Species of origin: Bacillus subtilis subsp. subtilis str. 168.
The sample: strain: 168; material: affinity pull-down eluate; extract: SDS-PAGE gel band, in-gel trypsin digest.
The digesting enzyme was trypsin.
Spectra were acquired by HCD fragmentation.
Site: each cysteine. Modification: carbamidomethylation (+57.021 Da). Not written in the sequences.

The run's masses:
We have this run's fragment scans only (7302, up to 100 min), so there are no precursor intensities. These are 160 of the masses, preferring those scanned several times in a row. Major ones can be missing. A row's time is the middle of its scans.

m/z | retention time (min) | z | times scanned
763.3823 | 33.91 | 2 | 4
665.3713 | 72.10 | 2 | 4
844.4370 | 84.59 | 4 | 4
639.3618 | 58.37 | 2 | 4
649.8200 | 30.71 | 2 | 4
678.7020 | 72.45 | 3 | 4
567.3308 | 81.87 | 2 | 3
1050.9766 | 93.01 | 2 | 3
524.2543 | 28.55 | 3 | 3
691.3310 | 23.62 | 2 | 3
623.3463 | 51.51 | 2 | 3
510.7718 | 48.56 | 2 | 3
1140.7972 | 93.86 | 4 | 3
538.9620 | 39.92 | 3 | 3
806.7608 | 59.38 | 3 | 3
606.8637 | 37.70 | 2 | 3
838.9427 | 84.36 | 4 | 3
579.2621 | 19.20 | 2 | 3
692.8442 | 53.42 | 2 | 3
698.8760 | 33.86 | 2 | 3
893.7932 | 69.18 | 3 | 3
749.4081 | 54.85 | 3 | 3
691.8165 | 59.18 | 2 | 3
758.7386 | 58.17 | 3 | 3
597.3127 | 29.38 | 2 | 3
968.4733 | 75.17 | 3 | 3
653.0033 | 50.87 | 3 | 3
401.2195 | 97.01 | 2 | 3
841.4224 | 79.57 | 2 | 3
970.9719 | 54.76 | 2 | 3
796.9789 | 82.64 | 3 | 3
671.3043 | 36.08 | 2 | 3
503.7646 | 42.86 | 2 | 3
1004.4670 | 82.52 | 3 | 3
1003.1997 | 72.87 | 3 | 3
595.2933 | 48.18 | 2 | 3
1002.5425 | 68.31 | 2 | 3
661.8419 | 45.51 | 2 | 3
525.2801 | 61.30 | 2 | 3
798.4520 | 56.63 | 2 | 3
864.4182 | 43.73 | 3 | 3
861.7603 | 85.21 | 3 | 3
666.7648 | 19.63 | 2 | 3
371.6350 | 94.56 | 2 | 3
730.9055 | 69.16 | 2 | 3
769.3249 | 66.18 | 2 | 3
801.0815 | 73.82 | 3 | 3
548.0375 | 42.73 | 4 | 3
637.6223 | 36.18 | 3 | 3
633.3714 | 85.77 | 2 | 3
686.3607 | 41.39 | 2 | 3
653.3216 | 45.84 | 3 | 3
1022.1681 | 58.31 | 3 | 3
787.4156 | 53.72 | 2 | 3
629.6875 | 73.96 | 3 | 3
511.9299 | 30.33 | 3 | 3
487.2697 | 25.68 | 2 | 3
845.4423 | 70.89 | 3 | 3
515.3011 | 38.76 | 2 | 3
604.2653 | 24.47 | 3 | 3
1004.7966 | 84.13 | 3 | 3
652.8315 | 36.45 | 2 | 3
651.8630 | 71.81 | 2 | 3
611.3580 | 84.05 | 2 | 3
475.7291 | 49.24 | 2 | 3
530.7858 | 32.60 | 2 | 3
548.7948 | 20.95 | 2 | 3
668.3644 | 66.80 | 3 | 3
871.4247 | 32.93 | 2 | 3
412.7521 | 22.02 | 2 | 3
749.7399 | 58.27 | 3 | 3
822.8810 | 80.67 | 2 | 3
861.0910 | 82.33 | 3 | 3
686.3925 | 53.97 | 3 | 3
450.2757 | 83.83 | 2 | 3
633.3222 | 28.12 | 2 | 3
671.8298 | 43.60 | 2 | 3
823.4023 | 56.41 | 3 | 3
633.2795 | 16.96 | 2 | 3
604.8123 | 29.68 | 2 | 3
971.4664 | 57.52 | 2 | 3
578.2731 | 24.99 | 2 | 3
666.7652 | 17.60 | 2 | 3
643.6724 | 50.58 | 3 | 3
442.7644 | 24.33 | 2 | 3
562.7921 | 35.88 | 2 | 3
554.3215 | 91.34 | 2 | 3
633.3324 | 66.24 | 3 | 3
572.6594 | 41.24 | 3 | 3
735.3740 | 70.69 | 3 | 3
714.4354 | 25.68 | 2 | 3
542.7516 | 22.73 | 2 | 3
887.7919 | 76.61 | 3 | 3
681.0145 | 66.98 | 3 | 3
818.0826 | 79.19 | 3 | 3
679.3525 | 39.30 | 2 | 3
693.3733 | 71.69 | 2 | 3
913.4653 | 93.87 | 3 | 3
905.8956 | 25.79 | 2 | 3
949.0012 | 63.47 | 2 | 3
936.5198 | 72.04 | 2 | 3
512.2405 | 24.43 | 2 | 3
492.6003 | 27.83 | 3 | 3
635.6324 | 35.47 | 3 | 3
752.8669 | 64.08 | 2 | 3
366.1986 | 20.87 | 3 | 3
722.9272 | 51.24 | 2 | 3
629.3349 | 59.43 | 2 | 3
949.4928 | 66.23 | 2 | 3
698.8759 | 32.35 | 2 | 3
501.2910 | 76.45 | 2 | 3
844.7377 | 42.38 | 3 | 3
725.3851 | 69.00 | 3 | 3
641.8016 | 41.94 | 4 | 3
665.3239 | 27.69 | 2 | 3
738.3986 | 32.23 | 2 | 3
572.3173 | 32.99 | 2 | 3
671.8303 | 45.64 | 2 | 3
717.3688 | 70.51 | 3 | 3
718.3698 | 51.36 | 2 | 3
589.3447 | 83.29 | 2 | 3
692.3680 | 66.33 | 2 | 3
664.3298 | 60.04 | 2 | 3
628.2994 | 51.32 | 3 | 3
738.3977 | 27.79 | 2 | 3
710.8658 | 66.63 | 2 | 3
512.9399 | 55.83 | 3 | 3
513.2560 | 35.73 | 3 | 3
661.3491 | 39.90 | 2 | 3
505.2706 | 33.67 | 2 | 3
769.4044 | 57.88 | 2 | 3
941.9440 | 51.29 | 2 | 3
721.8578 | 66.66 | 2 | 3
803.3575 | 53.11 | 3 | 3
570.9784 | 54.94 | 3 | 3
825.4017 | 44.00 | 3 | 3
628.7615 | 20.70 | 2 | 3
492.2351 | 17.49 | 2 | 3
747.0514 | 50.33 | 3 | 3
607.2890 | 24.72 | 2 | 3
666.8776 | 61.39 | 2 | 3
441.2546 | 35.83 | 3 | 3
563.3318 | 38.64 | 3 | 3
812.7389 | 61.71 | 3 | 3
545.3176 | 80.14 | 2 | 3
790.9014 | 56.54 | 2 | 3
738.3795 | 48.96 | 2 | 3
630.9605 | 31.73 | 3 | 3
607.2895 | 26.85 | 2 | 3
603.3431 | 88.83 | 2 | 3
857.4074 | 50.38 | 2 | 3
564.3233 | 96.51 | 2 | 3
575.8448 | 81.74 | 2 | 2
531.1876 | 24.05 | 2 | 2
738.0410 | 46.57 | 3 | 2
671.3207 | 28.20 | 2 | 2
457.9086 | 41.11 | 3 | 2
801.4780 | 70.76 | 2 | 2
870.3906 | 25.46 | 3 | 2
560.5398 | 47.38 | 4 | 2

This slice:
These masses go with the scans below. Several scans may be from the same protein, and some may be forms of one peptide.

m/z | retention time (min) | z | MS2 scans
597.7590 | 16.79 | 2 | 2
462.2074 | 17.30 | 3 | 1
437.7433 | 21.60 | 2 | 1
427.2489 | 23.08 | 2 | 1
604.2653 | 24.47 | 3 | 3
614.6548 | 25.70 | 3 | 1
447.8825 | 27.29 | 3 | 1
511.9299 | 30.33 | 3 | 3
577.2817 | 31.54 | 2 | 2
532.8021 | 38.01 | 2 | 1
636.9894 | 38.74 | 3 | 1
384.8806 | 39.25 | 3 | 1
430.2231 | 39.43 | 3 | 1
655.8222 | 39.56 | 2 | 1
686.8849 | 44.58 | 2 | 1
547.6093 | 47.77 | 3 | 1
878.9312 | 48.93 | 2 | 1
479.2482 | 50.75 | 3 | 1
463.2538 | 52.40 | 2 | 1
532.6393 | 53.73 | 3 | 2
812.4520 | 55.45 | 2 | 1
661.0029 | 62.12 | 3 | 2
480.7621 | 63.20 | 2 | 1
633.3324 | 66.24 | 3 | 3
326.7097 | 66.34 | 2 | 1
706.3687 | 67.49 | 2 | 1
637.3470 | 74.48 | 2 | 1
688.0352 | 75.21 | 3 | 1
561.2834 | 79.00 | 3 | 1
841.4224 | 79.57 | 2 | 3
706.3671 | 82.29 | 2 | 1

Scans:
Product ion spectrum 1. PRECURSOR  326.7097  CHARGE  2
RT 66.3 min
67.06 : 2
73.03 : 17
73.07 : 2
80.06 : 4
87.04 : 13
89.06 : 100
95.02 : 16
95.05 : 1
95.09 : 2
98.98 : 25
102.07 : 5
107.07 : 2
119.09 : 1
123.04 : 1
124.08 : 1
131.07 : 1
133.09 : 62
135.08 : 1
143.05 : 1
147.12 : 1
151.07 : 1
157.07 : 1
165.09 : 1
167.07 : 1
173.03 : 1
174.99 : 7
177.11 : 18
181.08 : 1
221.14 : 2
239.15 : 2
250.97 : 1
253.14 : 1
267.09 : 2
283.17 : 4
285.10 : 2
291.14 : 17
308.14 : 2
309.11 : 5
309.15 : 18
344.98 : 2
Call: none found

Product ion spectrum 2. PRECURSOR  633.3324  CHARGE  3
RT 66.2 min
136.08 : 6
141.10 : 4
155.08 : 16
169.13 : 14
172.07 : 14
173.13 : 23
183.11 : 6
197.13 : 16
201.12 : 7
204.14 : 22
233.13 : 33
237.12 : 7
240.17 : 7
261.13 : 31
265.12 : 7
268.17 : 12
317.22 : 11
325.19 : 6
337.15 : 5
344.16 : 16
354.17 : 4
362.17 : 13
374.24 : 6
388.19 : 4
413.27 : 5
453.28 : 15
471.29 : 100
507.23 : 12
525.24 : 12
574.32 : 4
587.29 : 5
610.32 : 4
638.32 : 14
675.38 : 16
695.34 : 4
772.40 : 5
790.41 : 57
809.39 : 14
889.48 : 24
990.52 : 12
Call: M[Oxidation]LTYIGNVTVN[Deamidated]GFPGIGK (99%)
From: Pyruvate carboxylase (pyc, Q9KWU4)
Peak labels:
136.08 : 6 = imm(Y)
141.10 : 4 = unknown
155.08 : 16 = internal-PG
169.13 : 14 = unknown
172.07 : 14 = internal-GN
173.13 : 23 = internal-VT-CO
183.11 : 6 = internal-VT-H2O
197.13 : 16 = b(2)-CH4SO
201.12 : 7 = internal-VT
204.14 : 22 = y(2)
233.13 : 33 = a(2)
237.12 : 7 = internal-TY-CO
240.17 : 7 = unknown
261.13 : 31 = b(2)
265.12 : 7 = internal-TY
268.17 : 12 = internal-PGI
317.22 : 11 = y(3)
325.19 : 6 = internal-PGIG
337.15 : 5 = unknown
344.16 : 16 = b(3)-H2O
354.17 : 4 = unknown
362.17 : 13 = b(3)
374.24 : 6 = y(4)
388.19 : 4 = unknown
413.27 : 5 = unknown
453.28 : 15 = unknown
471.29 : 100 = y(5)
507.23 : 12 = b(4)-H2O
525.24 : 12 = b(4)
574.32 : 4 = b(5)-CH4SO
587.29 : 5 = unknown
610.32 : 4 = a(5)
638.32 : 14 = b(5)
675.38 : 16 = y(7)
695.34 : 4 = b(6)
772.40 : 5 = unknown
790.41 : 57 = y(8)
809.39 : 14 = b(7)
889.48 : 24 = y(9)
990.52 : 12 = y(10)

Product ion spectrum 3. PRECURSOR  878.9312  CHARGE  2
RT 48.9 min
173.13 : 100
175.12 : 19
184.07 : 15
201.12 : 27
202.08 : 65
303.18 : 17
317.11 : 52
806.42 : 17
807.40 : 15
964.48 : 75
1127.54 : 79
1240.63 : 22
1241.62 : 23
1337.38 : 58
Call: SINSDLYSANEFIQR (99%)
From: Fructosamine deglycase FrlB (frlB, O32157)
Peak labels:
173.13 : 100 = a(2)
175.12 : 19 = y(1)
184.07 : 15 = internal-NS-H2O
201.12 : 27 = b(2)
202.08 : 65 = internal-NS
303.18 : 17 = y(2)
317.11 : 52 = internal-NSD
806.42 : 17 = y(6)
807.40 : 15 = unknown
964.48 : 75 = y(8)
1127.54 : 79 = y(9)
1240.63 : 22 = y(10)
1241.62 : 23 = unknown
1337.38 : 58 = unknown

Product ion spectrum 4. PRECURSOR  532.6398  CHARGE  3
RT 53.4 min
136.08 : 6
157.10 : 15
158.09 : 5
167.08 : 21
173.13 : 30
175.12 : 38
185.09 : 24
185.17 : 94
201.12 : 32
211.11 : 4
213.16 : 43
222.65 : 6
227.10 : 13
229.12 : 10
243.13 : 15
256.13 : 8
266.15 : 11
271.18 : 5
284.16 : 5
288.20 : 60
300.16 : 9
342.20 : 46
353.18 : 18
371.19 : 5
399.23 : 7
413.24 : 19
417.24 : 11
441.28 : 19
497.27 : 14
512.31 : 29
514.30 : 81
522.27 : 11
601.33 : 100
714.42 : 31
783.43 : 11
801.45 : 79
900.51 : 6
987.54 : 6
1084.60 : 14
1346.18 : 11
Call: VIEVAPSVSLSPELR (99%)
From: Pyruvate carboxylase (pyc, Q9KWU4)
Peak labels:
136.08 : 6 = unknown
157.10 : 15 = internal-PS-CO
158.09 : 5 = y(1)-NH3
167.08 : 21 = internal-PS-H2O
173.13 : 30 = internal-SL-CO
175.12 : 38 = y(1)
185.09 : 24 = internal-PS
185.17 : 94 = a(2)
201.12 : 32 = internal-SL
211.11 : 4 = internal-EV-H2O
213.16 : 43 = b(2)
222.65 : 6 = unknown
227.10 : 13 = internal-PE
229.12 : 10 = internal-EV
243.13 : 15 = internal-IE
256.13 : 8 = unknown
266.15 : 11 = internal-PSV-H2O
271.18 : 5 = y(2)-NH3
284.16 : 5 = internal-PSV
288.20 : 60 = y(2)
300.16 : 9 = internal-EVA
342.20 : 46 = b(3)
353.18 : 18 = unknown
371.19 : 5 = internal-PSVS
399.23 : 7 = unknown
413.24 : 19 = internal-IEVA
417.24 : 11 = y(3)
441.28 : 19 = unknown
497.27 : 14 = y(4)-NH3
512.31 : 29 = b(5)
514.30 : 81 = y(4)
522.27 : 11 = unknown
601.33 : 100 = y(5)
714.42 : 31 = y(6)
783.43 : 11 = unknown
801.45 : 79 = y(7)
900.51 : 6 = y(8)
987.54 : 6 = y(9)
1084.60 : 14 = y(10)
1346.18 : 11 = unknown

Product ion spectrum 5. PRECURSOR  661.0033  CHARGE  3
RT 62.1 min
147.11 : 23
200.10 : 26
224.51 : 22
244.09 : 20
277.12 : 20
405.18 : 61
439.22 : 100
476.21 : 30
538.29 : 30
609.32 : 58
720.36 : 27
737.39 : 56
Call: FEQAIEGLDQLQAVYEK (99%)
From: Fructosamine deglycase FrlB (frlB, O32157)
Peak labels:
147.11 : 23 = y(1)
200.10 : 26 = internal-QA
224.51 : 22 = unknown
244.09 : 20 = internal-DQ
277.12 : 20 = b(2)
405.18 : 61 = b(3)
439.22 : 100 = y(3)
476.21 : 30 = b(4)
538.29 : 30 = y(4)
609.32 : 58 = y(5)
720.36 : 27 = y(6)-NH3
737.39 : 56 = y(6)

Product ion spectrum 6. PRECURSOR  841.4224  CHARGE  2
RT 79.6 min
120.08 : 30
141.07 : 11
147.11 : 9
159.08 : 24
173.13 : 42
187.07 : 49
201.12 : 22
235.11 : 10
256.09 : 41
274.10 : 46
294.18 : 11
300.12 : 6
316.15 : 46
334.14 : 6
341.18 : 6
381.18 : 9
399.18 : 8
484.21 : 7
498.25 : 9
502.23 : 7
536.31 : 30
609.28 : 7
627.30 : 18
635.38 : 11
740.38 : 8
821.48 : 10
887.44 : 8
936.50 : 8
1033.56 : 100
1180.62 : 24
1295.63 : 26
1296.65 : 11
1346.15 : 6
Call: GESLDFPDSVVELFK (99%)
From: Pyruvate carboxylase (pyc, Q9KWU4)
Peak labels:
120.08 : 30 = imm(F)
141.07 : 11 = unknown
147.11 : 9 = y(1)
159.08 : 24 = a(2)
173.13 : 42 = internal-SL-CO
187.07 : 49 = b(2)
201.12 : 22 = internal-SL
235.11 : 10 = unknown
256.09 : 41 = b(3)-H2O
274.10 : 46 = b(3)
294.18 : 11 = y(2)
300.12 : 6 = internal-PDS
316.15 : 46 = internal-SLD
334.14 : 6 = unknown
341.18 : 6 = unknown
381.18 : 9 = unknown
399.18 : 8 = internal-PDSV
484.21 : 7 = b(5)-H2O
498.25 : 9 = internal-PDSVV
502.23 : 7 = unknown
536.31 : 30 = y(4)
609.28 : 7 = unknown
627.30 : 18 = internal-PDSVVE
635.38 : 11 = y(5)
740.38 : 8 = unknown
821.48 : 10 = y(7)
887.44 : 8 = unknown
936.50 : 8 = y(8)
1033.56 : 100 = y(9)
1180.62 : 24 = y(10)
1295.63 : 26 = y(11)
1296.65 : 11 = unknown
1346.15 : 6 = unknown

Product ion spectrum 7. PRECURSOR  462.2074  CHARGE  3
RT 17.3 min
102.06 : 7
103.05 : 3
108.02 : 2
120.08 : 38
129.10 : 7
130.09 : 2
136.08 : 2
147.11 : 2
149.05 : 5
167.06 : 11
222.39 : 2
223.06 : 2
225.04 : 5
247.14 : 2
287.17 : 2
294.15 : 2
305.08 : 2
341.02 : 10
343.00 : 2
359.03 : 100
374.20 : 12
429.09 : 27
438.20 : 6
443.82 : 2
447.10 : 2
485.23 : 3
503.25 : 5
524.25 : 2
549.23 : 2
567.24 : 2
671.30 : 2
Call: KYYSEFESGM[Oxidation]K (99%)
From: Pyruvate carboxylase (pyc, Q9KWU4)
Peak labels:
102.06 : 7 = imm(E)
103.05 : 3 = unknown
108.02 : 2 = unknown
120.08 : 38 = imm(F)
129.10 : 7 = y(1)-H2O
130.09 : 2 = y(1)-NH3
136.08 : 2 = imm(Y)
147.11 : 2 = y(1)
149.05 : 5 = unknown
167.06 : 11 = unknown
222.39 : 2 = unknown
223.06 : 2 = unknown
225.04 : 5 = unknown
247.14 : 2 = unknown
287.17 : 2 = y(3)-CH4SO
294.15 : 2 = y(2)
305.08 : 2 = unknown
341.02 : 10 = unknown
343.00 : 2 = unknown
359.03 : 100 = unknown
374.20 : 12 = y(4)-CH4SO
429.09 : 27 = unknown
438.20 : 6 = y(4)
443.82 : 2 = unknown
447.10 : 2 = unknown
485.23 : 3 = unknown
503.25 : 5 = unknown
524.25 : 2 = b(4)-H2O
549.23 : 2 = y(5)-H2O
567.24 : 2 = y(5)
671.30 : 2 = b(5)

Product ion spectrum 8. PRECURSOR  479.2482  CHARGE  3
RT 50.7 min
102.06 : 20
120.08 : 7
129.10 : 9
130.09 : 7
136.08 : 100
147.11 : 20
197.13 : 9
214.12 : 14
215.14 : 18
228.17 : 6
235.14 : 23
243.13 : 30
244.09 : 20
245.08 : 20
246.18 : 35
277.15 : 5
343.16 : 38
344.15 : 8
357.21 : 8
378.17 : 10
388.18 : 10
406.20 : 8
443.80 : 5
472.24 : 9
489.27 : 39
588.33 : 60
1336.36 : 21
Call: ELYVDEVVNEVK (99%)
From: GTP pyrophosphokinase (relA, O54408)
Peak labels:
102.06 : 20 = a(1)
120.08 : 7 = unknown
129.10 : 9 = y(1)-H2O
130.09 : 7 = y(1)-NH3
136.08 : 100 = imm(Y)
147.11 : 20 = y(1)
197.13 : 9 = unknown
214.12 : 14 = internal-VN
215.14 : 18 = a(2)
228.17 : 6 = y(2)-H2O
235.14 : 23 = unknown
243.13 : 30 = b(2)
244.09 : 20 = internal-NE
245.08 : 20 = internal-DE
246.18 : 35 = y(2)
277.15 : 5 = internal-LY
343.16 : 38 = internal-VNE
344.15 : 8 = internal-VDE
357.21 : 8 = y(3)-H2O
378.17 : 10 = internal-YVD
388.18 : 10 = b(3)-H2O
406.20 : 8 = b(3)
443.80 : 5 = unknown
472.24 : 9 = y(4)-NH3
489.27 : 39 = y(4)
588.33 : 60 = y(5)
1336.36 : 21 = unknown

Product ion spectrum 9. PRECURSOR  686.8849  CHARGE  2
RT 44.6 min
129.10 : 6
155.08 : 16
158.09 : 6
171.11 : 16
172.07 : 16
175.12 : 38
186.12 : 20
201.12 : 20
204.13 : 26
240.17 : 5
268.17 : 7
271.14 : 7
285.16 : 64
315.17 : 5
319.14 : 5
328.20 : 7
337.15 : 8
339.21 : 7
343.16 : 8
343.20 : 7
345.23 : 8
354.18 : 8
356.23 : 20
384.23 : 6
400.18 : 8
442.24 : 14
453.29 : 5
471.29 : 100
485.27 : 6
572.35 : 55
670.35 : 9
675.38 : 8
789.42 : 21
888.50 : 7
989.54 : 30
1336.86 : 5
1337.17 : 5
Relative to scan 2, this peptide measures about 525.22 Da lighter. Recurring here: scan 2's y(2), y(5) and y(7).
Call: IGNVTVNGFPGIGK (99%)
From: Pyruvate carboxylase (pyc, Q9KWU4)
Peak labels:
129.10 : 6 = y(1)-H2O
155.08 : 16 = internal-PG
158.09 : 6 = unknown
171.11 : 16 = b(2)
172.07 : 16 = internal-GN
175.12 : 38 = unknown
186.12 : 20 = y(2)-H2O
201.12 : 20 = internal-VT
204.13 : 26 = y(2)
240.17 : 5 = unknown
268.17 : 7 = internal-PGI
271.14 : 7 = internal-GNV
285.16 : 64 = b(3)
315.17 : 5 = internal-NVT
319.14 : 5 = internal-NGF
328.20 : 7 = unknown
337.15 : 8 = unknown
339.21 : 7 = unknown
343.16 : 8 = unknown
343.20 : 7 = unknown
345.23 : 8 = unknown
354.18 : 8 = unknown
356.23 : 20 = y(4)-H2O
384.23 : 6 = b(4)
400.18 : 8 = unknown
442.24 : 14 = unknown
453.29 : 5 = unknown
471.29 : 100 = y(5)
485.27 : 6 = b(5)
572.35 : 55 = unknown
670.35 : 9 = unknown
675.38 : 8 = y(7)
789.42 : 21 = y(8)
888.50 : 7 = y(9)
989.54 : 30 = y(10)
1336.86 : 5 = unknown
1337.17 : 5 = unknown

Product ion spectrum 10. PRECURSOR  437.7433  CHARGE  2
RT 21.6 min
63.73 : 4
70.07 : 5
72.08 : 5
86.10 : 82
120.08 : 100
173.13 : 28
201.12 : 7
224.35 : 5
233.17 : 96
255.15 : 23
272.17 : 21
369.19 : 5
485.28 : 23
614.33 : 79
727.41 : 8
Call: FIEVNPR (99%)
From: Pyruvate carboxylase (pyc, Q9KWU4)
Peak labels:
63.73 : 4 = unknown
70.07 : 5 = imm(P)
72.08 : 5 = imm(V)
86.10 : 82 = imm(L/I)
120.08 : 100 = imm(F)
173.13 : 28 = unknown
201.12 : 7 = unknown
224.35 : 5 = unknown
233.17 : 96 = a(2)
255.15 : 23 = y(2)-NH3
272.17 : 21 = y(2)
369.19 : 5 = y(3)-NH3
485.28 : 23 = y(4)
614.33 : 79 = y(5)
727.41 : 8 = y(6)

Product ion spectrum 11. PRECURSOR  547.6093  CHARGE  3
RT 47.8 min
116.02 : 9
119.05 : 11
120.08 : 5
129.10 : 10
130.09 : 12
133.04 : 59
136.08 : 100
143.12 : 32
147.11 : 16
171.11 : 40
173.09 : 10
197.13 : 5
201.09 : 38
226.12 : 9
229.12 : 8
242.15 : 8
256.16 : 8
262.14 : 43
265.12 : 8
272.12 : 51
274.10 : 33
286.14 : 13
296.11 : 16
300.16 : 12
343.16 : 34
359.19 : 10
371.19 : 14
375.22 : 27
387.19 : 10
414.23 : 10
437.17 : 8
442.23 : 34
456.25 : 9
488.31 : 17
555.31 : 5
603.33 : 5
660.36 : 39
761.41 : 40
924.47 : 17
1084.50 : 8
Call: VAEAAICYTGDILDK via the M+2 peak (99%)
From: Pyruvate carboxylase (pyc, Q9KWU4)
Peak labels:
116.02 : 9 = unknown
119.05 : 11 = unknown
120.08 : 5 = unknown
129.10 : 10 = y(1)-H2O
130.09 : 12 = y(1)-NH3
133.04 : 59 = imm(C(cam))
136.08 : 100 = imm(Y)
143.12 : 32 = a(2)
147.11 : 16 = y(1)
171.11 : 40 = b(2)
173.09 : 10 = internal-AE-CO
197.13 : 5 = unknown
201.09 : 38 = internal-AE
226.12 : 9 = unknown
229.12 : 8 = internal-DI
242.15 : 8 = unknown
256.16 : 8 = internal-AAI
262.14 : 43 = y(2)
265.12 : 8 = internal-YT
272.12 : 51 = internal-AEA
274.10 : 33 = internal-TGD
286.14 : 13 = internal-GDI
296.11 : 16 = unknown
300.16 : 12 = b(3)
343.16 : 34 = internal-AEAA
359.19 : 10 = unknown
371.19 : 14 = b(4)
375.22 : 27 = y(3)
387.19 : 10 = internal-TGDI
414.23 : 10 = a(5)
437.17 : 8 = internal-YTGD
442.23 : 34 = b(5)
456.25 : 9 = unknown
488.31 : 17 = y(4)
555.31 : 5 = b(6)
603.33 : 5 = y(5)
660.36 : 39 = y(6)
761.41 : 40 = y(7)
924.47 : 17 = y(8)
1084.50 : 8 = y(9)

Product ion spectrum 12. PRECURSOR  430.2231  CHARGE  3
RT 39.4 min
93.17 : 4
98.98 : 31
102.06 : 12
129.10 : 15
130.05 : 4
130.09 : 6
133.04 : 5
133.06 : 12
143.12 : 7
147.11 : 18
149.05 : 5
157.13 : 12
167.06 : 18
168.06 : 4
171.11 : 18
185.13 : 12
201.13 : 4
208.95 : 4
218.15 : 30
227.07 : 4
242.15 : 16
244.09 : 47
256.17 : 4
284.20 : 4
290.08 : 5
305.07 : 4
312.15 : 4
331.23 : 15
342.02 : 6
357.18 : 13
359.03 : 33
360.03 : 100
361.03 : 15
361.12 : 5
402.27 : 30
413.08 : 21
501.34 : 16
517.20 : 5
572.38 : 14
Call: DQICEAAVALAK (99%)
From: Pyruvate carboxylase (pyc, Q9KWU4)
Peak labels:
93.17 : 4 = unknown
98.98 : 31 = unknown
102.06 : 12 = imm(E)
129.10 : 15 = y(1)-H2O
130.05 : 4 = unknown
130.09 : 6 = y(1)-NH3
133.04 : 5 = imm(C(cam))
133.06 : 12 = unknown
143.12 : 7 = unknown
147.11 : 18 = y(1)
149.05 : 5 = unknown
157.13 : 12 = unknown
167.06 : 18 = unknown
168.06 : 4 = unknown
171.11 : 18 = unknown
185.13 : 12 = unknown
201.13 : 4 = y(2)-NH3
208.95 : 4 = unknown
218.15 : 30 = y(2)
227.07 : 4 = b(2)-NH3
242.15 : 16 = internal-AAV
244.09 : 47 = b(2)
256.17 : 4 = internal-ALA
284.20 : 4 = internal-VAL
290.08 : 5 = unknown
305.07 : 4 = unknown
312.15 : 4 = unknown
331.23 : 15 = y(3)
342.02 : 6 = unknown
357.18 : 13 = b(3)
359.03 : 33 = unknown
360.03 : 100 = unknown
361.03 : 15 = unknown
361.12 : 5 = internal-CEA
402.27 : 30 = y(4)
413.08 : 21 = unknown
501.34 : 16 = y(5)
517.20 : 5 = unknown
572.38 : 14 = y(6)

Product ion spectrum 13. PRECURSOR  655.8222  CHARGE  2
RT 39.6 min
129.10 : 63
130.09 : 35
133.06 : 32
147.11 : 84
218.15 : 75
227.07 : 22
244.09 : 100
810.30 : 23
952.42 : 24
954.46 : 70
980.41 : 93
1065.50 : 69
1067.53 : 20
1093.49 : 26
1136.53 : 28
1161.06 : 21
Relative to scan 12, the neutral mass is about 21.98 Da heavier. Shared peaks include scan 12's b(2), y(1) and y(2).
Call: DQICEAAVALAK + a sodium ion in place of a proton (+21.982 Da) (site open) (90%)
From: Pyruvate carboxylase (pyc, Q9KWU4)
Peak labels:
129.10 : 63 = y(1)-H2O
130.09 : 35 = y(1)-NH3
133.06 : 32 = unknown
147.11 : 84 = y(1)
218.15 : 75 = y(2)
227.07 : 22 = b(2)-NH3
244.09 : 100 = b(2)
810.30 : 23 = b(7)
952.42 : 24 = unknown
954.46 : 70 = y(9)
980.41 : 93 = b(9)
1065.50 : 69 = a(10)
1067.53 : 20 = y(10)
1093.49 : 26 = b(10)
1136.53 : 28 = unknown
1161.06 : 21 = unknown

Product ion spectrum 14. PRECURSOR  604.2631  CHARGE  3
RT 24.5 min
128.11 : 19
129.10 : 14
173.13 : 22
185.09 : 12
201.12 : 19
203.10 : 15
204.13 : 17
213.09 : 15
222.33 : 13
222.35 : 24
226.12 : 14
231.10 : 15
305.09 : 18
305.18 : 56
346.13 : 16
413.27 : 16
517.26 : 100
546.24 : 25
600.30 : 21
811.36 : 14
Call: VTTEDPQNDFM[Oxidation]PDTGK (90%)
From: Pyruvate carboxylase (pyc, Q9KWU4)
Peak labels:
128.11 : 19 = unknown
129.10 : 14 = y(1)-H2O
173.13 : 22 = a(2)
185.09 : 12 = internal-DP-CO
201.12 : 19 = b(2)
203.10 : 15 = internal-TT
204.13 : 17 = y(2)
213.09 : 15 = internal-DP
222.33 : 13 = unknown
222.35 : 24 = unknown
226.12 : 14 = internal-PQ
231.10 : 15 = internal-TE
305.09 : 18 = unknown
305.18 : 56 = y(3)
346.13 : 16 = internal-TED
413.27 : 16 = unknown
517.26 : 100 = y(5)
546.24 : 25 = b(5)
600.30 : 21 = y(6)-CH4SO
811.36 : 14 = y(7)

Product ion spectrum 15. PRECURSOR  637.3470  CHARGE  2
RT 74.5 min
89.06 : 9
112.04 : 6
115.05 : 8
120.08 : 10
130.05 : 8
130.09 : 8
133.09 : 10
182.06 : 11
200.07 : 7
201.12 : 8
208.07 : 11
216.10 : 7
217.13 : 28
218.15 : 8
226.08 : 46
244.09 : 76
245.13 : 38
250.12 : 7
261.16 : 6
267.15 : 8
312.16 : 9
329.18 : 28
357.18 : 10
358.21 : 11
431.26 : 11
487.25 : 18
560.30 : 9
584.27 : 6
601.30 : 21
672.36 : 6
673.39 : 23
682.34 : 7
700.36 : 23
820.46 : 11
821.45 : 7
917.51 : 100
Call: [Formyl]-TNIPFLENVAK (85%); alternatively none of these (15%)
From: Pyruvate carboxylase (pyc, Q9KWU4)
Peak labels:
89.06 : 9 = unknown
112.04 : 6 = unknown
115.05 : 8 = unknown
120.08 : 10 = imm(F)
130.05 : 8 = b(1)
130.09 : 8 = y(1)-NH3
133.09 : 10 = unknown
182.06 : 11 = unknown
200.07 : 7 = unknown
201.12 : 8 = y(2)-NH3
208.07 : 11 = unknown
216.10 : 7 = a(2)
217.13 : 28 = internal-PF-CO
218.15 : 8 = y(2)
226.08 : 46 = b(2)-H2O
244.09 : 76 = b(2)
245.13 : 38 = internal-PF
250.12 : 7 = unknown
261.16 : 6 = internal-FL
267.15 : 8 = unknown
312.16 : 9 = unknown
329.18 : 28 = a(3)
357.18 : 10 = b(3)
358.21 : 11 = internal-IPF
431.26 : 11 = y(4)
487.25 : 18 = unknown
560.30 : 9 = y(5)
584.27 : 6 = b(5)-NH3
601.30 : 21 = b(5)
672.36 : 6 = unknown
673.39 : 23 = y(6)
682.34 : 7 = unknown
700.36 : 23 = internal-PFLENV
820.46 : 11 = y(7)
821.45 : 7 = unknown
917.51 : 100 = y(8)

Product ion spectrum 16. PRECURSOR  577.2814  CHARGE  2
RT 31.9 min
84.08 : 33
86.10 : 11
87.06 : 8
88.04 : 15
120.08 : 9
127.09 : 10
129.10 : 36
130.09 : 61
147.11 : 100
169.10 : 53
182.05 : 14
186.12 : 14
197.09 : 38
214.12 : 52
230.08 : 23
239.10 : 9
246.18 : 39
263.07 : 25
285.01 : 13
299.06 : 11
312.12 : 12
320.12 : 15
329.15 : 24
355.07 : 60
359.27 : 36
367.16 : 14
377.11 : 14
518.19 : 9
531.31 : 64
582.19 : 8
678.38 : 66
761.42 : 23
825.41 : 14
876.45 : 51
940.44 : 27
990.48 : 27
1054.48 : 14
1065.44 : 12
Call: VNDM[Oxidation]FGDIVK (99%)
From: Pyruvate carboxylase (pyc, Q9KWU4)
Peak labels:
84.08 : 33 = imm(K-NH3)
86.10 : 11 = imm(L/I)
87.06 : 8 = imm(N)
88.04 : 15 = imm(D)
120.08 : 9 = imm(F)
127.09 : 10 = unknown
129.10 : 36 = y(1)-H2O
130.09 : 61 = y(1)-NH3
147.11 : 100 = y(1)
169.10 : 53 = unknown
182.05 : 14 = unknown
186.12 : 14 = a(2)
197.09 : 38 = b(2)-NH3
214.12 : 52 = b(2)
230.08 : 23 = internal-ND
239.10 : 9 = unknown
246.18 : 39 = y(2)
263.07 : 25 = internal-DM[Oxidation]
285.01 : 13 = unknown
299.06 : 11 = unknown
312.12 : 12 = b(3)-NH3
320.12 : 15 = internal-FGD
329.15 : 24 = b(3)
355.07 : 60 = unknown
359.27 : 36 = y(3)
367.16 : 14 = unknown
377.11 : 14 = internal-NDM[Oxidation]
518.19 : 9 = unknown
531.31 : 64 = y(5)
582.19 : 8 = unknown
678.38 : 66 = y(6)
761.42 : 23 = y(7)-CH4SO
825.41 : 14 = unknown
876.45 : 51 = y(8)-CH4SO
940.44 : 27 = y(8)
990.48 : 27 = unknown
1054.48 : 14 = y(9)
1065.44 : 12 = unknown

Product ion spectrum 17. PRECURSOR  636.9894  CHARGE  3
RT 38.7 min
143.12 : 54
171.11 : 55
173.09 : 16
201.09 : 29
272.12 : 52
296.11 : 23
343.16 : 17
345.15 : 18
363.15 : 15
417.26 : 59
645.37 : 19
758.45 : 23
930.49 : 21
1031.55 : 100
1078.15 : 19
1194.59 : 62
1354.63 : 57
Call: VAEAAICYTGDILDKNR (99%)
From: Pyruvate carboxylase (pyc, Q9KWU4)
Peak labels:
143.12 : 54 = a(2)
171.11 : 55 = b(2)
173.09 : 16 = internal-AE-CO
201.09 : 29 = internal-AE
272.12 : 52 = internal-AEA
296.11 : 23 = unknown
343.16 : 17 = internal-AEAA
345.15 : 18 = unknown
363.15 : 15 = unknown
417.26 : 59 = y(3)
645.37 : 19 = y(5)
758.45 : 23 = y(6)
930.49 : 21 = y(8)
1031.55 : 100 = y(9)
1078.15 : 19 = unknown
1194.59 : 62 = y(10)
1354.63 : 57 = y(11)

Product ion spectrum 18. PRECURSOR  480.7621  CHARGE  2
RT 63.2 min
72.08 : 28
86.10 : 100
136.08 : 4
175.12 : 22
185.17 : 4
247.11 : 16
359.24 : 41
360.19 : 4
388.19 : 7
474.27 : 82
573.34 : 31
Call: [Gln->pyro-Glu]-QYLVDALR (99%)
From: Homoserine dehydrogenase (hom, P19582)
Peak labels:
72.08 : 28 = imm(V)
86.10 : 100 = imm(L/I)
136.08 : 4 = imm(Y)
175.12 : 22 = y(1)
185.17 : 4 = unknown
247.11 : 16 = a(2)
359.24 : 41 = y(3)
360.19 : 4 = a(3)
388.19 : 7 = b(3)
474.27 : 82 = y(4)
573.34 : 31 = y(5)

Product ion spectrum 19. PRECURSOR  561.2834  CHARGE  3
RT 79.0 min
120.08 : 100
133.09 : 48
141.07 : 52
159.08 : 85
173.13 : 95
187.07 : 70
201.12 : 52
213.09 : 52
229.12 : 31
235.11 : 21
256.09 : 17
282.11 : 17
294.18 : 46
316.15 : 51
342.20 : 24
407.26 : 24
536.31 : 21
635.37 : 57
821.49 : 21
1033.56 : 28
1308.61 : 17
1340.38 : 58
Same neutral mass as scan 6, in a different charge state. Recurring here: that scan's b(2), y(2), y(4), y(5), y(7) and y(9).
Call: GESLDFPDSVVELFK (99%)
From: Pyruvate carboxylase (pyc, Q9KWU4)
Peak labels:
120.08 : 100 = imm(F)
133.09 : 48 = unknown
141.07 : 52 = unknown
159.08 : 85 = a(2)
173.13 : 95 = internal-SL-CO
187.07 : 70 = b(2)
201.12 : 52 = internal-SL
213.09 : 52 = internal-PD
229.12 : 31 = internal-LD
235.11 : 21 = unknown
256.09 : 17 = b(3)-H2O
282.11 : 17 = unknown
294.18 : 46 = y(2)
316.15 : 51 = internal-SLD
342.20 : 24 = internal-VEL
407.26 : 24 = y(3)
536.31 : 21 = y(4)
635.37 : 57 = y(5)
821.49 : 21 = y(7)
1033.56 : 28 = y(9)
1308.61 : 17 = unknown
1340.38 : 58 = unknown

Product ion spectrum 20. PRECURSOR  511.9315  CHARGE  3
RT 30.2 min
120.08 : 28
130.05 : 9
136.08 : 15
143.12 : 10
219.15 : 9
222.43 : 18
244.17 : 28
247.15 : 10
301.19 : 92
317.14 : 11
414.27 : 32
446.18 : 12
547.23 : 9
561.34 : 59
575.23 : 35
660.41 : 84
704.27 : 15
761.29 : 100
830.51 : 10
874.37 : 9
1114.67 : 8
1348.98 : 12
Call: RCEEEGIVFIGPK (99%)
From: Pyruvate carboxylase (pyc, Q9KWU4)
Peak labels:
120.08 : 28 = imm(F)
130.05 : 9 = unknown
136.08 : 15 = unknown
143.12 : 10 = unknown
219.15 : 9 = internal-VF-CO
222.43 : 18 = unknown
244.17 : 28 = y(2)
247.15 : 10 = internal-VF
301.19 : 92 = y(3)
317.14 : 11 = b(2)
414.27 : 32 = y(4)
446.18 : 12 = b(3)
547.23 : 9 = a(4)
561.34 : 59 = y(5)
575.23 : 35 = b(4)
660.41 : 84 = y(6)
704.27 : 15 = b(5)
761.29 : 100 = b(6)
830.51 : 10 = y(8)
874.37 : 9 = b(7)
1114.67 : 8 = unknown
1348.98 : 12 = unknown

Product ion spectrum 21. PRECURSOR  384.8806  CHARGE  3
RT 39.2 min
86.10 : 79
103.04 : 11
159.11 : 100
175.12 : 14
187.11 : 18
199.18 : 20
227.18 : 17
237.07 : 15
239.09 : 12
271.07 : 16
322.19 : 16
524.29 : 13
Call: SVLLTDTTFR (90%)
From: Pyruvate carboxylase (pyc, Q9KWU4)
Peak labels:
86.10 : 79 = imm(L/I)
103.04 : 11 = unknown
159.11 : 100 = a(2)
175.12 : 14 = y(1)
187.11 : 18 = b(2)
199.18 : 20 = internal-LL-CO
227.18 : 17 = internal-LL
237.07 : 15 = unknown
239.09 : 12 = unknown
271.07 : 16 = unknown
322.19 : 16 = y(2)
524.29 : 13 = y(4)

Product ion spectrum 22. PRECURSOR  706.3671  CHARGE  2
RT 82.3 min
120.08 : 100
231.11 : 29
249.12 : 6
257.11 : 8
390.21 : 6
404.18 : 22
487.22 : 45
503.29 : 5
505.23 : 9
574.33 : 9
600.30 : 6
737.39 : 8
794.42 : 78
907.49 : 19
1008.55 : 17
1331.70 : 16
Call: [Formyl]-DIFTIGYAIQSR (90%)
From: Pyruvate carboxylase (pyc, Q9KWU4)
Peak labels:
120.08 : 100 = imm(F)
231.11 : 29 = internal-FT-H2O
249.12 : 6 = internal-FT
257.11 : 8 = b(2)
390.21 : 6 = y(3)
404.18 : 22 = b(3)
487.22 : 45 = b(4)-H2O
503.29 : 5 = y(4)
505.23 : 9 = b(4)
574.33 : 9 = y(5)
600.30 : 6 = b(5)-H2O
737.39 : 8 = y(6)
794.42 : 78 = y(7)
907.49 : 19 = y(8)
1008.55 : 17 = y(9)
1331.70 : 16 = unknown

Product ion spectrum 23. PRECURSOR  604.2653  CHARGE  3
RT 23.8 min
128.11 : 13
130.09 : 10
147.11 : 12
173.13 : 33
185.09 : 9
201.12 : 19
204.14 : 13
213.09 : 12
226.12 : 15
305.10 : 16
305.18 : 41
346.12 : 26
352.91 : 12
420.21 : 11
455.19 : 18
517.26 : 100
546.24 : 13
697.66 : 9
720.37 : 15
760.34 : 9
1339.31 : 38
Same precursor as scan 14. Recurring here: that scan's b(2), b(5), y(2), y(3) and y(5).
Call: VTTEDPQNDFM[Oxidation]PDTGK (90%)
From: Pyruvate carboxylase (pyc, Q9KWU4)
Peak labels:
128.11 : 13 = unknown
130.09 : 10 = y(1)-NH3
147.11 : 12 = y(1)
173.13 : 33 = a(2)
185.09 : 9 = internal-DP-CO
201.12 : 19 = b(2)
204.14 : 13 = y(2)
213.09 : 12 = internal-DP
226.12 : 15 = internal-PQ
305.10 : 16 = unknown
305.18 : 41 = y(3)
346.12 : 26 = internal-TED
352.91 : 12 = unknown
420.21 : 11 = y(4)
455.19 : 18 = y(8)-NH3^2
517.26 : 100 = y(5)
546.24 : 13 = b(5)
697.66 : 9 = unknown
720.37 : 15 = unknown
760.34 : 9 = unknown
1339.31 : 38 = unknown

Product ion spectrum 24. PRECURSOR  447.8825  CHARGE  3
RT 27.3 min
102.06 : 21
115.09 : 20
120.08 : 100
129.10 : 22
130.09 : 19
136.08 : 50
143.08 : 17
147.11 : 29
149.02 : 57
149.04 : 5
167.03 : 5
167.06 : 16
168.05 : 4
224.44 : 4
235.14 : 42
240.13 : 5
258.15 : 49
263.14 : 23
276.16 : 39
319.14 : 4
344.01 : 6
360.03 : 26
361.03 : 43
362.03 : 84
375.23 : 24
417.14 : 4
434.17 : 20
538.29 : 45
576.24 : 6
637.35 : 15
Call: AAFGNDEVYVEK (99%)
From: Pyruvate carboxylase (pyc, Q9KWU4)
Peak labels:
102.06 : 21 = imm(E)
115.09 : 20 = a(2)
120.08 : 100 = imm(F)
129.10 : 22 = y(1)-H2O
130.09 : 19 = y(1)-NH3
136.08 : 50 = imm(Y)
143.08 : 17 = b(2)
147.11 : 29 = y(1)
149.02 : 57 = unknown
149.04 : 5 = unknown
167.03 : 5 = unknown
167.06 : 16 = unknown
168.05 : 4 = unknown
224.44 : 4 = unknown
235.14 : 42 = internal-VY-CO
240.13 : 5 = unknown
258.15 : 49 = y(2)-H2O
263.14 : 23 = internal-VY
276.16 : 39 = y(2)
319.14 : 4 = internal-FGN
344.01 : 6 = unknown
360.03 : 26 = unknown
361.03 : 43 = unknown
362.03 : 84 = unknown
375.23 : 24 = y(3)
417.14 : 4 = unknown
434.17 : 20 = internal-FGND
538.29 : 45 = y(4)
576.24 : 6 = b(6)
637.35 : 15 = y(5)

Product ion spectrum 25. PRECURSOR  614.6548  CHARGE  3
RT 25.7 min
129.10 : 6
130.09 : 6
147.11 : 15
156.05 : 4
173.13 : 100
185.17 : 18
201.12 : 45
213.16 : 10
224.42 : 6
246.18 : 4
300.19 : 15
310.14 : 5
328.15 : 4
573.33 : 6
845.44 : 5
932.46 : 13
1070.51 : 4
Call: SLVILCSHSGNTPETVK (90%)
From: Fructosamine deglycase FrlB (frlB, O32157)
Peak labels:
129.10 : 6 = y(1)-H2O
130.09 : 6 = y(1)-NH3
147.11 : 15 = y(1)
156.05 : 4 = unknown
173.13 : 100 = a(2)
185.17 : 18 = internal-LV-CO
201.12 : 45 = b(2)
213.16 : 10 = internal-LV
224.42 : 6 = unknown
246.18 : 4 = y(2)
300.19 : 15 = b(3)
310.14 : 5 = internal-TPE-H2O
328.15 : 4 = internal-TPE
573.33 : 6 = y(5)
845.44 : 5 = y(8)
932.46 : 13 = y(9)
1070.51 : 4 = unknown

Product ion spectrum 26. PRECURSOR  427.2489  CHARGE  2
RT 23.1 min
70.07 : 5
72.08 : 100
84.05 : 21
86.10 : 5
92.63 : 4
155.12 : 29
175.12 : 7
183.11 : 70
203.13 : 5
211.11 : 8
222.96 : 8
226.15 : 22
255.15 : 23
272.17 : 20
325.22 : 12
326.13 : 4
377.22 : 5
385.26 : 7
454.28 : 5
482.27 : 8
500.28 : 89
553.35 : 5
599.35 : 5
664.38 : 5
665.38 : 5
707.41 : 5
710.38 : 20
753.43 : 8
Call: KQPDLPR (90%)
From: Branched-chain amino acid permease BcaP (bcaP, O07576)
Peak labels:
70.07 : 5 = imm(P)
72.08 : 100 = unknown
84.05 : 21 = imm(Q-NH3)
86.10 : 5 = imm(L/I)
92.63 : 4 = unknown
155.12 : 29 = unknown
175.12 : 7 = y(1)
183.11 : 70 = unknown
203.13 : 5 = unknown
211.11 : 8 = unknown
222.96 : 8 = unknown
226.15 : 22 = unknown
255.15 : 23 = y(2)-NH3
272.17 : 20 = y(2)
325.22 : 12 = unknown
326.13 : 4 = unknown
377.22 : 5 = unknown
385.26 : 7 = y(3)
454.28 : 5 = unknown
482.27 : 8 = y(4)-H2O
500.28 : 89 = y(4)
553.35 : 5 = unknown
599.35 : 5 = unknown
664.38 : 5 = unknown
665.38 : 5 = unknown
707.41 : 5 = unknown
710.38 : 20 = unknown
753.43 : 8 = unknown

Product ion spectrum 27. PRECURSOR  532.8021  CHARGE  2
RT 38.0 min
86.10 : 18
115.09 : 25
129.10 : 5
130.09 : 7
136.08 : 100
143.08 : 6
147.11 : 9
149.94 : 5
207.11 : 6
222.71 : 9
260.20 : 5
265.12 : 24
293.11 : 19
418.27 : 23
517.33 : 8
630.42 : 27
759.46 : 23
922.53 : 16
Call: AAYELVSALK (99%)
From: Pyruvate carboxylase (pyc, Q9KWU4)
Peak labels:
86.10 : 18 = imm(L/I)
115.09 : 25 = a(2)
129.10 : 5 = y(1)-H2O
130.09 : 7 = y(1)-NH3
136.08 : 100 = imm(Y)
143.08 : 6 = b(2)
147.11 : 9 = y(1)
149.94 : 5 = unknown
207.11 : 6 = unknown
222.71 : 9 = unknown
260.20 : 5 = y(2)
265.12 : 24 = internal-YE-CO
293.11 : 19 = internal-YE
418.27 : 23 = y(4)
517.33 : 8 = y(5)
630.42 : 27 = y(6)
759.46 : 23 = y(7)
922.53 : 16 = y(8)

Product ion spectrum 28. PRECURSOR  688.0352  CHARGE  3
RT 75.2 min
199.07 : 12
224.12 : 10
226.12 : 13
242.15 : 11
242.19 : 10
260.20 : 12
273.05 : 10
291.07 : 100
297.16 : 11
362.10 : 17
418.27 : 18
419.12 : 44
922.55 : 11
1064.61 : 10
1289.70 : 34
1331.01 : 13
Call: [Formyl]-DM[Oxidation]AGLLKPQAAYELVSALK (40%); alternatively none of these (60%)
From: Pyruvate carboxylase (pyc, Q9KWU4), if the peptide is right
Peak labels:
199.07 : 12 = unknown
224.12 : 10 = unknown
226.12 : 13 = internal-PQ
242.15 : 11 = internal-AGL
242.19 : 10 = y(2)-H2O
260.20 : 12 = y(2)
273.05 : 10 = b(2)-H2O
291.07 : 100 = b(2)
297.16 : 11 = internal-PQA
362.10 : 17 = b(3)
418.27 : 18 = y(4)
419.12 : 44 = b(4)
922.55 : 11 = unknown
1064.61 : 10 = y(10)
1289.70 : 34 = y(12)
1331.01 : 13 = unknown

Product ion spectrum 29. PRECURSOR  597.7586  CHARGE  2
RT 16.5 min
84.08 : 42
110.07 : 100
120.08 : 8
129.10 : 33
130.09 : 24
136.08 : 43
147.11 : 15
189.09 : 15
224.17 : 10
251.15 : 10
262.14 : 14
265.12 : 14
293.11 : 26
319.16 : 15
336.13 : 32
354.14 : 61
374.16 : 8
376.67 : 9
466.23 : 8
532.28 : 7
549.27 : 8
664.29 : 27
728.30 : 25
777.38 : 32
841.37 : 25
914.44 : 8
Call: SEHLDM[Oxidation]FGDK (99%)
From: Pyruvate carboxylase (pyc, Q9KWU4)
Peak labels:
84.08 : 42 = imm(K-NH3)
110.07 : 100 = imm(H)
120.08 : 8 = imm(F)
129.10 : 33 = y(1)-H2O
130.09 : 24 = y(1)-NH3
136.08 : 43 = unknown
147.11 : 15 = y(1)
189.09 : 15 = a(2)
224.17 : 10 = unknown
251.15 : 10 = internal-HL
262.14 : 14 = y(2)
265.12 : 14 = unknown
293.11 : 26 = unknown
319.16 : 15 = y(3)
336.13 : 32 = b(3)-H2O
354.14 : 61 = b(3)
374.16 : 8 = unknown
376.67 : 9 = unknown
466.23 : 8 = y(4)
532.28 : 7 = unknown
549.27 : 8 = y(5)-CH4SO
664.29 : 27 = y(6)-CH4SO
728.30 : 25 = y(6)
777.38 : 32 = y(7)-CH4SO
841.37 : 25 = y(7)
914.44 : 8 = y(8)-CH4SO

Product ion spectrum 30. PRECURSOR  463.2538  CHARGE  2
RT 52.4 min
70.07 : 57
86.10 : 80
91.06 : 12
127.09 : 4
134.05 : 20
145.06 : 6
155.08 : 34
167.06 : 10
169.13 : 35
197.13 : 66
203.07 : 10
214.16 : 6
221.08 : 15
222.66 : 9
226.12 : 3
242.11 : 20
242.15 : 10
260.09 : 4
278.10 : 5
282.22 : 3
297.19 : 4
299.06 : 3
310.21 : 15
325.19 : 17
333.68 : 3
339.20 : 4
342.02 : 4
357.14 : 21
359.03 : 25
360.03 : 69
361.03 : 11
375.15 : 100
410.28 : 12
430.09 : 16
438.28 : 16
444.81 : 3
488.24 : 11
Call: AGIPVIPGSD (99%)
From: Pyruvate carboxylase (pyc, Q9KWU4)
Peak labels:
70.07 : 57 = imm(P)
86.10 : 80 = imm(L/I)
91.06 : 12 = unknown
127.09 : 4 = internal-PG-CO
134.05 : 20 = y(1)
145.06 : 6 = internal-GS
155.08 : 34 = internal-PG
167.06 : 10 = unknown
169.13 : 35 = internal-PV-CO
197.13 : 66 = internal-PV
203.07 : 10 = y(2)-H2O
214.16 : 6 = a(3)
221.08 : 15 = y(2)
222.66 : 9 = unknown
226.12 : 3 = unknown
242.11 : 20 = internal-PGS
242.15 : 10 = b(3)
260.09 : 4 = y(3)-H2O
278.10 : 5 = y(3)
282.22 : 3 = unknown
297.19 : 4 = unknown
299.06 : 3 = unknown
310.21 : 15 = internal-IPV
325.19 : 17 = unknown
333.68 : 3 = unknown
339.20 : 4 = b(4)
342.02 : 4 = unknown
357.14 : 21 = y(4)-H2O
359.03 : 25 = unknown
360.03 : 69 = unknown
361.03 : 11 = unknown
375.15 : 100 = y(4)
410.28 : 12 = a(5)
430.09 : 16 = unknown
438.28 : 16 = b(5)
444.81 : 3 = unknown
488.24 : 11 = y(5)

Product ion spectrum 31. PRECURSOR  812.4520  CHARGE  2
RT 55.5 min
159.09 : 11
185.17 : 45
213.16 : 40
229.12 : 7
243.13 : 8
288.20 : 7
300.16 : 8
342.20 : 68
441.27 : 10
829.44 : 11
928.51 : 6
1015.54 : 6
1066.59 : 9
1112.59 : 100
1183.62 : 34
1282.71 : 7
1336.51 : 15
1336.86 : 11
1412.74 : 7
Call: VIEVAPSVS[Formyl]LSPELR (45%); alternatively VIEVAPSVSLS[Formyl]PELR (40%); alternatively none of these (15%)
Localization is not certain.
From: Pyruvate carboxylase (pyc, Q9KWU4)
Peak labels for the first candidate:
159.09 : 11 = unknown
185.17 : 45 = a(2)
213.16 : 40 = b(2)
229.12 : 7 = internal-EV
243.13 : 8 = internal-IE
288.20 : 7 = y(2)
300.16 : 8 = internal-EVA
342.20 : 68 = b(3)
441.27 : 10 = b(4)
829.44 : 11 = y(7)
928.51 : 6 = y(8)
1015.54 : 6 = y(9)
1066.59 : 9 = unknown
1112.59 : 100 = y(10)
1183.62 : 34 = y(11)
1282.71 : 7 = y(12)
1336.51 : 15 = unknown
1336.86 : 11 = unknown
1412.74 : 7 = unknown

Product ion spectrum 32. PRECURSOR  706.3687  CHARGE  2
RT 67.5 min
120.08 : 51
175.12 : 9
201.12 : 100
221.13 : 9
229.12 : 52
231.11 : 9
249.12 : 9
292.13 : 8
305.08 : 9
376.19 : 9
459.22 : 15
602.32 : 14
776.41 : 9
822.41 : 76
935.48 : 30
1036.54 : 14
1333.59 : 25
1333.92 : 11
Call: DIFTIGYAIQS[Formyl]R (85%); alternatively none of these (15%)
From: Pyruvate carboxylase (pyc, Q9KWU4)
Peak labels:
120.08 : 51 = imm(F)
175.12 : 9 = y(1)
201.12 : 100 = a(2)
221.13 : 9 = internal-FT-CO
229.12 : 52 = b(2)
231.11 : 9 = internal-FT-H2O
249.12 : 9 = internal-FT
292.13 : 8 = internal-GYA
305.08 : 9 = unknown
376.19 : 9 = b(3)
459.22 : 15 = b(4)-H2O
602.32 : 14 = y(5)
776.41 : 9 = unknown
822.41 : 76 = y(7)
935.48 : 30 = y(8)
1036.54 : 14 = y(9)
1333.59 : 25 = unknown
1333.92 : 11 = unknown

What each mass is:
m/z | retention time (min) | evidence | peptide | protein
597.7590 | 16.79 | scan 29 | SEHLDM[Oxidation]FGDK | pyc
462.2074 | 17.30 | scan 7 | KYYSEFESGM[Oxidation]K | pyc
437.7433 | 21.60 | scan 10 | FIEVNPR | pyc
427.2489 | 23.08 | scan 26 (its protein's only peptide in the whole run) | KQPDLPR | bcaP (rests on one peptide)
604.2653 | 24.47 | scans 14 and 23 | VTTEDPQNDFM[Oxidation]PDTGK | pyc
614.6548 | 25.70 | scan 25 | SLVILCSHSGNTPETVK | frlB
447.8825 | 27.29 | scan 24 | AAFGNDEVYVEK | pyc
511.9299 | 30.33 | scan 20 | RCEEEGIVFIGPK | pyc
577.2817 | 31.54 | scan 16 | VNDM[Oxidation]FGDIVK | pyc
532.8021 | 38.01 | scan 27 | AAYELVSALK | pyc
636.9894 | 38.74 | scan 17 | VAEAAICYTGDILDKNR | pyc
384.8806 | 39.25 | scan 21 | SVLLTDTTFR | pyc
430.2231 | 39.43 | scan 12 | DQICEAAVALAK | pyc
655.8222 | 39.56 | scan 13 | DQICEAAVALAK, carrying a sodium ion in place of a proton (+21.982 Da) at an undetermined site | pyc
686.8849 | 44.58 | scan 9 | IGNVTVNGFPGIGK | pyc
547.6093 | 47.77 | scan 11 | VAEAAICYTGDILDK via the M+2 peak | pyc
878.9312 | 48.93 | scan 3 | SINSDLYSANEFIQR | frlB
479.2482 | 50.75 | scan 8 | ELYVDEVVNEVK | relA
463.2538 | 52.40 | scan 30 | AGIPVIPGSD | pyc
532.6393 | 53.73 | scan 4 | VIEVAPSVSLSPELR | pyc
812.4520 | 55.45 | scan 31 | VIEVAPSVS[Formyl]LSPELR (site uncertain) | pyc
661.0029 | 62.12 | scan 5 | FEQAIEGLDQLQAVYEK | frlB
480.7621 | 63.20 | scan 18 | [Gln->pyro-Glu]-QYLVDALR | hom
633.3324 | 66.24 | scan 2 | M[Oxidation]LTYIGNVTVN[Deamidated]GFPGIGK | pyc
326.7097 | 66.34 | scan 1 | no label | -
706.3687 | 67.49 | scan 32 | DIFTIGYAIQS[Formyl]R | pyc
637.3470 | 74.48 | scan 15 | [Formyl]-TNIPFLENVAK | pyc
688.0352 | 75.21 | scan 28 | [Formyl]-DM[Oxidation]AGLLKPQAAYELVSALK (only a guess) | pyc, if the peptide is right
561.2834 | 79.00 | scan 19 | GESLDFPDSVVELFK | pyc
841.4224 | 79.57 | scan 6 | GESLDFPDSVVELFK | pyc
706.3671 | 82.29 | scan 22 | [Formyl]-DIFTIGYAIQSR | pyc

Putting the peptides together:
- Scans 2, 4, 6, 7, 9, 10, 11, 12, 13, 14, 15, 16, 17, 19, 20, 21, 22, 23, 24, 27, 29, 30, 31 and 32: 19 peptides of Pyruvate carboxylase (pyc, Q9KWU4). These scans cover residues 99-121, 131-140, 195-206, 243-269, 290-296, 337-364, 428-438, 471-488, 533-542, 670-686, 722-731, 813-823, 865-874 and 903-917 of its 1148 residues. Scan 28 may belong here too.
- Scans 3, 5 and 25: 3 peptides of Fructosamine deglycase FrlB (frlB, O32157). These scans cover residues 52-66, 75-91 and 157-173 of its 328 residues.